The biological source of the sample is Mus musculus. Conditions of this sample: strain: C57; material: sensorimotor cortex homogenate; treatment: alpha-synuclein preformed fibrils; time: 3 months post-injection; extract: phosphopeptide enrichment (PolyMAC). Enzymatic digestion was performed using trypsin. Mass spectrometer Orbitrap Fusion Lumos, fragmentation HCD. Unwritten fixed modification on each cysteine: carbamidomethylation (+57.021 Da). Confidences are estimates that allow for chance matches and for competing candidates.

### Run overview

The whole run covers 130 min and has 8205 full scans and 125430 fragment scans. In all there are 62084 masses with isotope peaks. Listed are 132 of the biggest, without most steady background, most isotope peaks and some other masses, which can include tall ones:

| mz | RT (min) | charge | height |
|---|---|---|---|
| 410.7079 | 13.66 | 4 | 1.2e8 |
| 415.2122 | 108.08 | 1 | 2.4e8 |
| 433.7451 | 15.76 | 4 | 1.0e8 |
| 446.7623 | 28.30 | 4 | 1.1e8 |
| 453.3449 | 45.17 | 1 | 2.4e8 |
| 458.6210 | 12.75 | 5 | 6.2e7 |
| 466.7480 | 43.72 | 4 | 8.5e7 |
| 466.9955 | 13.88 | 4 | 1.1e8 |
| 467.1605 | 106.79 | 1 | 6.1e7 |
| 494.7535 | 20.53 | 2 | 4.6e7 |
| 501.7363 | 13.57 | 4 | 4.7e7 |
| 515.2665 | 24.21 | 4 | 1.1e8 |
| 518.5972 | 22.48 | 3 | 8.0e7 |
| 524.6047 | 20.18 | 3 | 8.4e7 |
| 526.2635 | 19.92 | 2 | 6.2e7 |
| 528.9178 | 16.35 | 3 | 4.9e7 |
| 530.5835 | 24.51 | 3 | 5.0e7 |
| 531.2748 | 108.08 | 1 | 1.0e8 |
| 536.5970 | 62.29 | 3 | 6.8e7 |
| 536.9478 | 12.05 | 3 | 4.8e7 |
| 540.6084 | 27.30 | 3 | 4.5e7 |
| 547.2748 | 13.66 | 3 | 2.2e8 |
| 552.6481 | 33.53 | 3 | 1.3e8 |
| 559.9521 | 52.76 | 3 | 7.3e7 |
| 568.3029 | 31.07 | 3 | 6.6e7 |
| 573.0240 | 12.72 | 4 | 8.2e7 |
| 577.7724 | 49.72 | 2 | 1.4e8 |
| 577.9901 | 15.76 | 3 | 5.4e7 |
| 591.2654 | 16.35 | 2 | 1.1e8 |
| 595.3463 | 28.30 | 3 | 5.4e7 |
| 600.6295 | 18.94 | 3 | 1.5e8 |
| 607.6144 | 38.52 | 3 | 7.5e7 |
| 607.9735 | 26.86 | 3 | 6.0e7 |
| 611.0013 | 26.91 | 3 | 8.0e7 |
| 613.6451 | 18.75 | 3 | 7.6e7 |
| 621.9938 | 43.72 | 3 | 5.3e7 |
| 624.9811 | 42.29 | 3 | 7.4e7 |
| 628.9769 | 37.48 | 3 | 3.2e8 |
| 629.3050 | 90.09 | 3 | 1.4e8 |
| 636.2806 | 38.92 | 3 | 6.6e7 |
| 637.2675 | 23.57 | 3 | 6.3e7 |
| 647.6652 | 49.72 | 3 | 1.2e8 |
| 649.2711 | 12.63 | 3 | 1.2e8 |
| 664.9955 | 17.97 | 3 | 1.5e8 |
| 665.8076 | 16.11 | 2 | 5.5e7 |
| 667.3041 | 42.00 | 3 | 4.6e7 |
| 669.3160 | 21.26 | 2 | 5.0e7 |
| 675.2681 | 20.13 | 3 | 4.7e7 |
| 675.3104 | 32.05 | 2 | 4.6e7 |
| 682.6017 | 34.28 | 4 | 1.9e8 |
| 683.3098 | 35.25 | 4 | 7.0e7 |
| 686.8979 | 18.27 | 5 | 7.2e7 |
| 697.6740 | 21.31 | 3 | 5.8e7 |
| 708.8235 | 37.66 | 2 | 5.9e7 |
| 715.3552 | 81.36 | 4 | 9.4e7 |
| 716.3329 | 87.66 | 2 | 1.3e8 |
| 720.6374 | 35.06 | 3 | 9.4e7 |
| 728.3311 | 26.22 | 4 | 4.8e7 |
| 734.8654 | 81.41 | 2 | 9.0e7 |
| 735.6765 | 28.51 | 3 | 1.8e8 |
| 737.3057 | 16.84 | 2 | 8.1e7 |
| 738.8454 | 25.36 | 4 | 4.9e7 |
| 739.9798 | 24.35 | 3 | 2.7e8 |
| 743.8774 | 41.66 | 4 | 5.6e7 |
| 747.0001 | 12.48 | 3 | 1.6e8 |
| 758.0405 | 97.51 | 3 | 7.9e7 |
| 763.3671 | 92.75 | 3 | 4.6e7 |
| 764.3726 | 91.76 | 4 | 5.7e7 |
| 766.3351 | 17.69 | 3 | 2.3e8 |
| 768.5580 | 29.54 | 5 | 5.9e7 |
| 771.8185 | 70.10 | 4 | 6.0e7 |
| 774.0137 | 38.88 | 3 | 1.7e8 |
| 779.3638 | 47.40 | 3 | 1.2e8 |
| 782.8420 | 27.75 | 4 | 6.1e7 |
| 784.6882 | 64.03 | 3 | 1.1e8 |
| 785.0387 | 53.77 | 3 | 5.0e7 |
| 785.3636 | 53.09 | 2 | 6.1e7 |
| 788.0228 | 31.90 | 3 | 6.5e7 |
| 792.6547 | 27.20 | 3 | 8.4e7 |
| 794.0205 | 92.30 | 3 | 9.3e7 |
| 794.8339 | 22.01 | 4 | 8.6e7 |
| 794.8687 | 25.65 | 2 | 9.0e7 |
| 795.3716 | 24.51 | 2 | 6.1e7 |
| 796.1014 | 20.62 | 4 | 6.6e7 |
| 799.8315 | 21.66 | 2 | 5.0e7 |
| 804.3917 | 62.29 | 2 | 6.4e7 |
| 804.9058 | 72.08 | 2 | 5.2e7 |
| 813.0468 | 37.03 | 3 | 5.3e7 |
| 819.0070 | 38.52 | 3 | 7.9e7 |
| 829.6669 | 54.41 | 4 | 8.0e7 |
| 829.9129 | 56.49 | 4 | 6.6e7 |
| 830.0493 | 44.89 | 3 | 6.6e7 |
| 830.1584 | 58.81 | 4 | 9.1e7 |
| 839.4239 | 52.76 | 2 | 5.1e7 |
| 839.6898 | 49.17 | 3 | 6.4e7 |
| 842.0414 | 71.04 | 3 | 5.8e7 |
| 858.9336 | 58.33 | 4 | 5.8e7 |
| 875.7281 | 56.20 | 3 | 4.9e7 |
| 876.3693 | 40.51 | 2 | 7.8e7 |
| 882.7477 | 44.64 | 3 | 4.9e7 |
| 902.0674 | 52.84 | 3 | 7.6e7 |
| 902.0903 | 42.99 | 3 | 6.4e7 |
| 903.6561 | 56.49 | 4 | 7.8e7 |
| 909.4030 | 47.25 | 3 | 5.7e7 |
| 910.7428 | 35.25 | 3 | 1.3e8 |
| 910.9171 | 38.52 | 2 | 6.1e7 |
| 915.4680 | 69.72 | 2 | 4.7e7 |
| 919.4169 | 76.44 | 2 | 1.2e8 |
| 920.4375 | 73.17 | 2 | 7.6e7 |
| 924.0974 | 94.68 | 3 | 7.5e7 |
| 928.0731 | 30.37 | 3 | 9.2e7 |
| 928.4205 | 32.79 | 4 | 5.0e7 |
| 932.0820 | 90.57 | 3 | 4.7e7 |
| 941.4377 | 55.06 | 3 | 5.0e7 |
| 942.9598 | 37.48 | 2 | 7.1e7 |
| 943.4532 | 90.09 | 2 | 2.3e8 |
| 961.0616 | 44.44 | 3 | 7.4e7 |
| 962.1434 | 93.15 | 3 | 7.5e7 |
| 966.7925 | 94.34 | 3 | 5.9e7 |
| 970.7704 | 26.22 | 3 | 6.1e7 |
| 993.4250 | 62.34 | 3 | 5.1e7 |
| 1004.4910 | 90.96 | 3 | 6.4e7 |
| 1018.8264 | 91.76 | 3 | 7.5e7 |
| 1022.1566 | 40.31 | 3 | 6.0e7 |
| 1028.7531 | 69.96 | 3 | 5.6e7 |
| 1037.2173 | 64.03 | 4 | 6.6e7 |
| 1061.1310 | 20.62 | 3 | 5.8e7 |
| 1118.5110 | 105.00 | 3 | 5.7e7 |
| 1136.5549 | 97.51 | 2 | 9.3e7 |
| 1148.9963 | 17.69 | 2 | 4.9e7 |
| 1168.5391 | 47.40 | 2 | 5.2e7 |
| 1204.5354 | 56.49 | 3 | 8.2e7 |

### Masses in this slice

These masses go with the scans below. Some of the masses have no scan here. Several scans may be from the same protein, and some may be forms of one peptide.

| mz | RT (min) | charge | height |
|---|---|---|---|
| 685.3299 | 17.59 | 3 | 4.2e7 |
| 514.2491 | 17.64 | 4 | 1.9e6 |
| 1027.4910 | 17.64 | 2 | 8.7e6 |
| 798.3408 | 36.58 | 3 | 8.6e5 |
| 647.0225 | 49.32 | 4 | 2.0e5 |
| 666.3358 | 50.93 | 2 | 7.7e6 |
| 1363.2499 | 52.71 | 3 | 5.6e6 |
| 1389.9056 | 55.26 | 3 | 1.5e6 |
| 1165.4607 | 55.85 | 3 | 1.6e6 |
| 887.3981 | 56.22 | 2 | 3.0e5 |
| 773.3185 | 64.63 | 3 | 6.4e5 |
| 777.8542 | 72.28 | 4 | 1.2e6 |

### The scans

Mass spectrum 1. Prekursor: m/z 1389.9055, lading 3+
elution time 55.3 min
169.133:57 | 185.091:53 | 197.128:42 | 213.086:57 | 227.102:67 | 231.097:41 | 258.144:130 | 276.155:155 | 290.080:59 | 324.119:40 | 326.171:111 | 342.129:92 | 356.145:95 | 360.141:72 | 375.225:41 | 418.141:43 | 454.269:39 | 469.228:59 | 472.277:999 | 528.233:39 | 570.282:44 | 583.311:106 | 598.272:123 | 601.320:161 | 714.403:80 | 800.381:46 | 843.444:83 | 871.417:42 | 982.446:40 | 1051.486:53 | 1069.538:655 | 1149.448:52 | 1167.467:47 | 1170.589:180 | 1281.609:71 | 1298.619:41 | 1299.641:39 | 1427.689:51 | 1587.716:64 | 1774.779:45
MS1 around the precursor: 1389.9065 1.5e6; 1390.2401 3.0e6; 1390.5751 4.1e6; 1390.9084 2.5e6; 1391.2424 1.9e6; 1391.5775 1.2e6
Assigned peaks:
| m/z | ion |
|---|---|
| 169.133 | int(PV-28) |
| 197.128 | int(PV) |
| 213.086 | b2-18 |
| 227.102 | int(PE) |
| 231.097 | b2 |
| 258.144 | y2-18 |
| 276.155 | y2 |
| 290.080 | int(EC) |
| 326.171 | int(EPV) |
| 342.129 | b3-18 |
| 356.145 | int(PEE) |
| 360.141 | b3 |
| 375.225 | y3 |
| 418.141 | int(CEQ) |
| 454.269 | y4-18 |
| 469.228 | int(PEEL) |
| 472.277 | y4 |
| 528.233 | b5-98 |
| 583.311 | y5-18 |
| 598.272 | int(PEELE) |
| 601.320 | y5 |
| 714.403 | y6 |
| 800.381 | b8-98 |
| 843.444 | y7 |
| 871.417 | b9-98 |
| 1069.538 | y9 |
| 1167.467 | b11-98 |
| 1170.589 | y10 |
| 1281.609 | y11-17 |
| 1427.689 | y12 |
| 1587.716 | y13 |
Best candidate: ETEVS[Phospho]KGSAES[Phospho]PDEGITTTEGEGECEQTPEELEPVEK
How sure: long shot, 35%
Could also be: ETEVSKGS[Phospho]AES[Phospho]PDEGITTTEGEGECEQTPEELEPVEK (long shot, 30%)
Protein: Microtubule-associated protein 1B (Map1b, P14873), if the peptide is right

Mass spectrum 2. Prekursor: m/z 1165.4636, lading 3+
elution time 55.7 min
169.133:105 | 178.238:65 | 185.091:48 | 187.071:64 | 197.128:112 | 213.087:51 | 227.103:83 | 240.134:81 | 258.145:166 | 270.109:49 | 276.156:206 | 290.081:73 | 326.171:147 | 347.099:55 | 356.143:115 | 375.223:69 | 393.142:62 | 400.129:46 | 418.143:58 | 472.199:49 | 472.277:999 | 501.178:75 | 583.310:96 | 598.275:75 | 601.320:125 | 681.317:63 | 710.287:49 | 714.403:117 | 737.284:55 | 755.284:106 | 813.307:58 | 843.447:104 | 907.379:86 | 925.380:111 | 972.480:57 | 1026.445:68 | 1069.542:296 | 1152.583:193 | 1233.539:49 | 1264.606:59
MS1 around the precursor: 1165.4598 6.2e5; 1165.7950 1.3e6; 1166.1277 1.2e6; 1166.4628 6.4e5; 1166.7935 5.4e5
Assigned peaks:
| m/z | ion |
|---|---|
| 169.133 | int(PV-28) |
| 185.091 | int(PD-28) |
| 187.071 | int(EG) |
| 197.128 | int(PV) |
| 213.087 | int(PD) |
| 227.103 | int(PE) |
| 258.145 | y2-18 |
| 276.156 | y2 |
| 290.081 | int(EC) |
| 326.171 | int(EPV) |
| 356.143 | int(PEE) |
| 375.223 | y3 |
| 472.277 | y4 |
| 583.310 | y5-18 |
| 598.275 | int(PEELE) |
| 601.320 | y5 |
| 714.403 | y6 |
| 755.284 | b8-98 |
| 843.447 | y7 |
| 972.480 | y8 |
| 1026.445 | b11-98 |
| 1069.542 | y9 |
| 1152.583 | y10-98 |
| 1233.539 | y10-17 |
Best candidate: GSAES[Phospho]PDEGITTTEGEGECEQT[Phospho]PEELEPVEK
How sure: likely, 70%
Could also be: GS[Phospho]AESPDEGITTTEGEGECEQT[Phospho]PEELEPVEK (long shot, 10%)
Protein: Microtubule-associated protein 1B (Map1b, P14873)

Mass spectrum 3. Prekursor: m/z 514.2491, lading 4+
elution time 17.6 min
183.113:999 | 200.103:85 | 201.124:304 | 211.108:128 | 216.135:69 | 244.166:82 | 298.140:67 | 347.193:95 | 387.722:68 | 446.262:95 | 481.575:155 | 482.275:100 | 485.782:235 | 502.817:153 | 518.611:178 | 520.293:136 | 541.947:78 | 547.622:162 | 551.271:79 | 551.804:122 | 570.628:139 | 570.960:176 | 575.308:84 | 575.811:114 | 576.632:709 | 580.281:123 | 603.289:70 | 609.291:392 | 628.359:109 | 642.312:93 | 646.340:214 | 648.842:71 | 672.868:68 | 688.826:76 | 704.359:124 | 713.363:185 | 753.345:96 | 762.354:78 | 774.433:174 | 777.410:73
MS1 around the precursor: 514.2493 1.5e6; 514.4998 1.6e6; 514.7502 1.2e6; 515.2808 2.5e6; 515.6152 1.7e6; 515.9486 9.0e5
Assigned peaks:
| m/z | ion |
|---|---|
| 201.124 | a2 |
| 211.108 | b2-18 |
| 216.135 | int(SK) |
| 298.140 | b3-18 |
| 347.193 | y3 |
| 387.722 | y7^2 |
| 446.262 | y4 |
| 485.782 | y9^2 |
| 520.293 | y10-98^2 |
| 551.271 | y14^3 |
| 575.308 | y5 |
| 580.281 | y15^3 |
| 609.291 | y16^3 |
| 642.312 | y17^3 |
| 646.340 | y6 |
| 648.842 | y12-98^2 |
| 688.826 | y12-18^2 |
| 713.363 | y13-98^2 |
| 753.345 | y13-18^2 |
| 762.354 | y13^2 |
| 774.433 | y7 |
| 777.410 | y14-98^2 |
Best candidate: EVSSKEEQS[Phospho]PVKAEVAEK
How sure: near certain, 99%
Protein: Microtubule-associated protein 1B (Map1b, P14873)

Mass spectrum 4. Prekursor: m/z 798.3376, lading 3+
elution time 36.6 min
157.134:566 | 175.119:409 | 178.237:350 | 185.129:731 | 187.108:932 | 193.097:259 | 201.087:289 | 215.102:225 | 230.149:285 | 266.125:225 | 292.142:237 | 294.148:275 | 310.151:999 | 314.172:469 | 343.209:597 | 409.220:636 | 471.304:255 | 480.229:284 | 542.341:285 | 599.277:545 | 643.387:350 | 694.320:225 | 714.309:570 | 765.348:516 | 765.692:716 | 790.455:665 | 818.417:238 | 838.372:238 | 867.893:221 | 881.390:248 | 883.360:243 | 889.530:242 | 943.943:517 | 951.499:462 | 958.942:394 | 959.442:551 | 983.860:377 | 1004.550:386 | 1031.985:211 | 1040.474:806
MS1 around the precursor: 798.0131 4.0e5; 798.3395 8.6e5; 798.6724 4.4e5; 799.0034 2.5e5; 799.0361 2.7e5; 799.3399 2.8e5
Assigned peaks:
| m/z | ion |
|---|---|
| 157.134 | a2 |
| 185.129 | b2 |
| 230.149 | y2-64 |
| 294.148 | y2 |
| 314.172 | b3 |
| 480.229 | y3 |
| 883.360 | y7 |
| 1040.474 | b9-17 |
Best candidate: IAELEEERSQGS[Phospho]TSNSDWM[Oxidation]K
How sure: toss-up, 45%
Could also be: IAELEEERS[Phospho]QGSTSNSDWM[Oxidation]K (long shot, 20%); IAELEEERSQGST[Phospho]SNSDWM[Oxidation]K (long shot, 15%)
Protein: Microtubule-associated protein 1B (Map1b, P14873)

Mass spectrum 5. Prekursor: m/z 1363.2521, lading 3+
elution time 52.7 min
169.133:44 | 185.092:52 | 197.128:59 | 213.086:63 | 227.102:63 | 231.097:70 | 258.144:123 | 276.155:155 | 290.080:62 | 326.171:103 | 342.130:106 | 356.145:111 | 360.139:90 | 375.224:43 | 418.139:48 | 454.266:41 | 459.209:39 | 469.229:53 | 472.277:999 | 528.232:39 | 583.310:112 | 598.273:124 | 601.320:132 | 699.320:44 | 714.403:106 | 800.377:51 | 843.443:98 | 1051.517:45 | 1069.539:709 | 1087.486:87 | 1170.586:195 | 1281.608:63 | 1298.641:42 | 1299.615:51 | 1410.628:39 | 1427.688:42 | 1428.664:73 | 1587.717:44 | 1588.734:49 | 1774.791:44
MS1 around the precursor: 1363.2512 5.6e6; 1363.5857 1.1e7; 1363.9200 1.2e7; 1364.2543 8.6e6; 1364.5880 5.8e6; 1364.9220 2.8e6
Assigned peaks:
| m/z | ion |
|---|---|
| 169.133 | int(PV-28) |
| 197.128 | int(PV) |
| 213.086 | b2-18 |
| 227.102 | int(PE) |
| 231.097 | b2 |
| 258.144 | y2-18 |
| 276.155 | y2 |
| 290.080 | int(EC) |
| 326.171 | int(EPV) |
| 342.130 | b3-18 |
| 356.145 | int(PEE) |
| 360.139 | b3 |
| 375.224 | y3 |
| 418.139 | int(CEQ) |
| 454.266 | y4-18 |
| 459.209 | b4 |
| 469.229 | int(PEEL) |
| 472.277 | y4 |
| 528.232 | b5-18 |
| 583.310 | y5-18 |
| 598.273 | int(PEELE) |
| 601.320 | y5 |
| 714.403 | y6 |
| 800.377 | b8-18 |
| 843.443 | y7 |
| 1069.539 | y9 |
| 1087.486 | b11-98 |
| 1170.586 | y10 |
| 1281.608 | y11-17 |
| 1298.641 | y11 |
| 1427.688 | y12 |
| 1587.717 | y13 |
Best candidate: ETEVSKGSAES[Phospho]PDEGITTTEGEGECEQTPEELEPVEK
How sure: toss-up, 50%
Could also be: ETEVS[Phospho]KGSAESPDEGITTTEGEGECEQTPEELEPVEK (long shot, 15%); ETEVSKGS[Phospho]AESPDEGITTTEGEGECEQTPEELEPVEK (long shot, 15%)
Protein: Microtubule-associated protein 1B (Map1b, P14873), if the peptide is right

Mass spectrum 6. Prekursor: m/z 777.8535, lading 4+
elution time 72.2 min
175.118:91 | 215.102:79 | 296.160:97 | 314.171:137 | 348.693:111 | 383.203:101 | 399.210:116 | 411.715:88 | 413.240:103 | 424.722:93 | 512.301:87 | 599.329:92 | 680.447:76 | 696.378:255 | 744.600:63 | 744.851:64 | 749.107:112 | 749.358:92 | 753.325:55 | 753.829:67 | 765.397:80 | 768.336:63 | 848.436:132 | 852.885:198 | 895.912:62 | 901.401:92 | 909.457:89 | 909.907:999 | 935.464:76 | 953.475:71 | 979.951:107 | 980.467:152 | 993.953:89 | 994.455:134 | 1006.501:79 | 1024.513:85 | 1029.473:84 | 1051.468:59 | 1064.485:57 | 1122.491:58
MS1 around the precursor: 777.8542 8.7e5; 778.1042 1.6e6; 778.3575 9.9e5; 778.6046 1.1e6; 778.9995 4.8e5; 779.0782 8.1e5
Assigned peaks:
| m/z | ion |
|---|---|
| 175.118 | y1 |
| 348.693 | y6^2 |
| 383.203 | y7-98^2 |
| 399.210 | y3 |
| 512.301 | y4 |
| 599.329 | y5 |
| 696.378 | y6 |
| 765.397 | y7-98 |
| 953.475 | y9-98 |
| 1024.513 | y10-98 |
| 1051.468 | y9 |
| 1122.491 | y10 |
Best candidate: AT[Phospho]VVVEATEPEPSGSIGNPAASTS[Phospho]PSLSHR
How sure: toss-up, 40%
Could also be: ATVVVEATEPEPSGS[Phospho]IGNPAASTS[Phospho]PSLSHR (long shot, 15%); ATVVVEATEPEPS[Phospho]GSIGNPAASTS[Phospho]PSLSHR (long shot, 15%); ATVVVEAT[Phospho]EPEPSGSIGNPAASTS[Phospho]PSLSHR (long shot, 15%)
Protein: Microtubule-associated protein 1B (Map1b, P14873)

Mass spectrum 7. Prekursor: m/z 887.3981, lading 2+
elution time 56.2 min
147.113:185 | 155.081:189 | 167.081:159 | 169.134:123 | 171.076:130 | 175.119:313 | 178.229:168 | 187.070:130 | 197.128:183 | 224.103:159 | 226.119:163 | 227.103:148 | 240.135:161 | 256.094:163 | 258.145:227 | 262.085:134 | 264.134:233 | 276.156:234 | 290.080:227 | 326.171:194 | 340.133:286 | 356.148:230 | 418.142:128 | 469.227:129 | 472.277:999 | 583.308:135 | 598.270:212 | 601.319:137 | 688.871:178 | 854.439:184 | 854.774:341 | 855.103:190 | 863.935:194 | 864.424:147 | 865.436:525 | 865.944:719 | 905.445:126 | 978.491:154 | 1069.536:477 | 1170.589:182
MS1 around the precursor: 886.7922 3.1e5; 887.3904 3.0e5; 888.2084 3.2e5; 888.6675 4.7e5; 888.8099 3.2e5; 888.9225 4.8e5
Assigned peaks:
| m/z | ion |
|---|---|
| 147.113 | y1 |
| 187.070 | b2 |
| 258.145 | y2-18 |
| 276.156 | y2 |
| 326.171 | int(EPV) |
| 356.148 | int(PEE) |
| 418.142 | int(CEQ) |
| 469.227 | int(PEEL) |
| 472.277 | y4 |
| 583.308 | y5-18 |
| 598.270 | int(PEELE) |
| 601.319 | y5 |
| 1069.536 | y9 |
| 1170.589 | y10 |
Best candidate: GECEQTPEELEPVEK
How sure: near certain, 99%
Protein: Microtubule-associated protein 1B (Map1b, P14873)

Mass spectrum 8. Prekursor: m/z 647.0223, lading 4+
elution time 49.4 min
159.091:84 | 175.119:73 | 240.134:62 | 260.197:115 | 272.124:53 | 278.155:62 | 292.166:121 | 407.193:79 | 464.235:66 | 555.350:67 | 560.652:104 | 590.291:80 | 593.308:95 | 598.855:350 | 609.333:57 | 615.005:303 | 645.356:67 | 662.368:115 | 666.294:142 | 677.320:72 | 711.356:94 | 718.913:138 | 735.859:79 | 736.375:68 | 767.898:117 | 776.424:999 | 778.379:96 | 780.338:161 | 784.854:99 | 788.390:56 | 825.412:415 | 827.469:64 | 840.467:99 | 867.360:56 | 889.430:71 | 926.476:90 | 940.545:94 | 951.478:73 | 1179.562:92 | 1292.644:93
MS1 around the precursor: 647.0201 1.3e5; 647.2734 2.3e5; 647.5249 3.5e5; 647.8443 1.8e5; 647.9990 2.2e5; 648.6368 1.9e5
Assigned peaks:
| m/z | ion |
|---|---|
| 159.091 | immonium W |
| 278.155 | y2 |
| 464.235 | y3 |
| 555.350 | b5 |
| 666.294 | y5 |
| 780.338 | y6 |
Best candidate: KIAELEEERS[Phospho]QGS[Phospho]TSNSDWMK
How sure: long shot, 30%
Could also be: KIAELEEERSQGS[Phospho]T[Phospho]SNSDWMK (long shot, 20%); KIAELEEERSQGS[Phospho]TS[Phospho]NSDWMK (long shot, 15%); KIAELEEERS[Phospho]QGST[Phospho]SNSDWMK (long shot, 10%)
Protein: Microtubule-associated protein 1B (Map1b, P14873), if the peptide is right

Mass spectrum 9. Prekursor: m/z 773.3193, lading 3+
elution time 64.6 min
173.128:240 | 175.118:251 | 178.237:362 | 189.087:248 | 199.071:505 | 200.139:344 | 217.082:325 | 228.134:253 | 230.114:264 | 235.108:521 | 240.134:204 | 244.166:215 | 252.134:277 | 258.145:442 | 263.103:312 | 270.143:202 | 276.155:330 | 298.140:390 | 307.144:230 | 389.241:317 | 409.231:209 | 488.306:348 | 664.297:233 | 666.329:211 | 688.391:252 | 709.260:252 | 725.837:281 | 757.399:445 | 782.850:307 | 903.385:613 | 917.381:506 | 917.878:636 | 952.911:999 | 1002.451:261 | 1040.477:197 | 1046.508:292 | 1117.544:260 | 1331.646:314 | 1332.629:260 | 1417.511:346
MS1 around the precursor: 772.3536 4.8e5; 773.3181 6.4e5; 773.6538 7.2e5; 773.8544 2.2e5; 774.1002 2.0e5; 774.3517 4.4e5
Assigned peaks:
| m/z | ion |
|---|---|
| 189.087 | a2 |
| 199.071 | b2-18 |
| 217.082 | b2 |
| 258.145 | y2-18 |
| 276.155 | y2 |
| 298.140 | b3-18 |
| 389.241 | y3 |
| 488.306 | y4 |
| 782.850 | y13^2 |
| 903.385 | y16-98^2 |
| 952.911 | y17-98^2 |
| 1002.451 | y18-98^2 |
Best candidate: ESVVS[Phospho]GDDRAEEDMDDVLEK
How sure: very likely, 90%
Protein: Microtubule-associated protein 1B (Map1b, P14873)

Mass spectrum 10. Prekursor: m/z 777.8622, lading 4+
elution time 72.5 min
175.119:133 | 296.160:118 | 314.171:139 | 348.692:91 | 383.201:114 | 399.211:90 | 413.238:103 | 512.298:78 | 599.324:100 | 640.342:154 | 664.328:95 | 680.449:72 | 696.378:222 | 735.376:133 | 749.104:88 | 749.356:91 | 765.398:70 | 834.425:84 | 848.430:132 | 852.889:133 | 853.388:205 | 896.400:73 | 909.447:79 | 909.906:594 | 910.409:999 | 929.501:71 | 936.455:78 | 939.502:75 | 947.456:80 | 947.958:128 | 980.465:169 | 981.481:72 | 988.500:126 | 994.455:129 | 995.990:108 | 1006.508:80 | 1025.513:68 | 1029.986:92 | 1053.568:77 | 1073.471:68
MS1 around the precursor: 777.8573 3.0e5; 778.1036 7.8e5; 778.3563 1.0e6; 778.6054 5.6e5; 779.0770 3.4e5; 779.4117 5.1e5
Assigned peaks:
| m/z | ion |
|---|---|
| 175.119 | y1 |
| 348.692 | y6^2 |
| 383.201 | y7-98^2 |
| 399.211 | y3 |
| 512.298 | y4 |
| 599.324 | y5 |
| 696.378 | y6 |
| 765.398 | y7-98 |
Best candidate: AT[Phospho]VVVEATEPEPSGSIGNPAASTS[Phospho]PSLSHR
How sure: long shot, 25%
Could also be: ATVVVEATEPEPSGS[Phospho]IGNPAASTS[Phospho]PSLSHR (long shot, 10%); ATVVVEATEPEPS[Phospho]GSIGNPAASTS[Phospho]PSLSHR (long shot, 10%); ATVVVEAT[Phospho]EPEPSGSIGNPAASTS[Phospho]PSLSHR (long shot, 10%)
Protein: Microtubule-associated protein 1B (Map1b, P14873), if the peptide is right

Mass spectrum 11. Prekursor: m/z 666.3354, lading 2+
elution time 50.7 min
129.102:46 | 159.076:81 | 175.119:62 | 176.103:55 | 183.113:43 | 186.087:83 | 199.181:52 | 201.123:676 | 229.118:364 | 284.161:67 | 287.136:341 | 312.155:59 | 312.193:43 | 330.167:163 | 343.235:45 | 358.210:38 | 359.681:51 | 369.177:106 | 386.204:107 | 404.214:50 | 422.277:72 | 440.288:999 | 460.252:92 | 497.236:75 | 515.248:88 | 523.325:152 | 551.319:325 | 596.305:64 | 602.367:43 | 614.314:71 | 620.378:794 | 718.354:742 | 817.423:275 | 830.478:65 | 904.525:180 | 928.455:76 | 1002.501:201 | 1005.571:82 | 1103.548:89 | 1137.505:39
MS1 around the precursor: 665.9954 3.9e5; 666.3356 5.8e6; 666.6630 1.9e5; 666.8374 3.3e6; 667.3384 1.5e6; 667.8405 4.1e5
Assigned peaks:
| m/z | ion |
|---|---|
| 129.102 | y1-18 |
| 159.076 | int(TG) |
| 186.087 | int(GQ) |
| 201.123 | a2 |
| 229.118 | b2 |
| 287.136 | int(TGQ) |
| 312.155 | b3-18 |
| 330.167 | b3 |
| 343.235 | y3 |
| 359.681 | y6^2 |
| 369.177 | b4-18 |
| 386.204 | int(TGQV) |
| 422.277 | y4-18 |
| 440.288 | y4 |
| 497.236 | b5-18 |
| 515.248 | b5 |
| 523.325 | y5-98 |
| 596.305 | b6-18 |
| 614.314 | b6 |
| 620.378 | y6-98 |
| 718.354 | y6 |
| 817.423 | y7 |
| 904.525 | y9-98 |
| 928.455 | y8-17 |
| 1002.501 | y9 |
| 1005.571 | y10-98 |
| 1103.548 | y10 |
Best candidate: DLTGQVPT[Phospho]PPVK
How sure: near certain, 99%
Protein: Microtubule-associated protein 1B (Map1b, P14873)

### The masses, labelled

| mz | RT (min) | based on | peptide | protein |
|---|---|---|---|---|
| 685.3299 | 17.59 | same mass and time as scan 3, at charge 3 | EVSSKEEQS[Phospho]PVKAEVAEK | Map1b |
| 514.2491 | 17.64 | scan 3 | EVSSKEEQS[Phospho]PVKAEVAEK | Map1b |
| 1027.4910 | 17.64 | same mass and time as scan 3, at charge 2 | EVSSKEEQS[Phospho]PVKAEVAEK | Map1b |
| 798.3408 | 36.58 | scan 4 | IAELEEERSQGS[Phospho]TSNSDWM[Oxidation]K (site uncertain) | Map1b |
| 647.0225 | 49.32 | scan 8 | KIAELEEERS[Phospho]QGS[Phospho]TSNSDWMK (only a guess) | Map1b, if the peptide is right |
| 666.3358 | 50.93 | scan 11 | DLTGQVPT[Phospho]PPVK | Map1b |
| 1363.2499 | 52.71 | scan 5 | ETEVSKGSAES[Phospho]PDEGITTTEGEGECEQTPEELEPVEK (uncertain) | Map1b, if the peptide is right |
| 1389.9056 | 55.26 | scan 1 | ETEVS[Phospho]KGSAES[Phospho]PDEGITTTEGEGECEQTPEELEPVEK (only a guess) | Map1b, if the peptide is right |
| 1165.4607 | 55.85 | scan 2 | GSAES[Phospho]PDEGITTTEGEGECEQT[Phospho]PEELEPVEK (site uncertain) | Map1b |
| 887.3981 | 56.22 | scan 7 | GECEQTPEELEPVEK | Map1b |
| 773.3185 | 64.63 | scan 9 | ESVVS[Phospho]GDDRAEEDMDDVLEK | Map1b |
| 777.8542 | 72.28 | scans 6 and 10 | AT[Phospho]VVVEATEPEPSGSIGNPAASTS[Phospho]PSLSHR (site uncertain) | Map1b |

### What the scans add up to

- Scans 2, 3, 4, 6, 7, 9 and 11: 7 peptides of Microtubule-associated protein 1B (Map1b, P14873). These scans cover residues 2-31, 328-347, 520-531, 606-623, 884-914 and 988-1007 of its 2464 residues. Scans 1, 5, 8 and 10 may belong here too.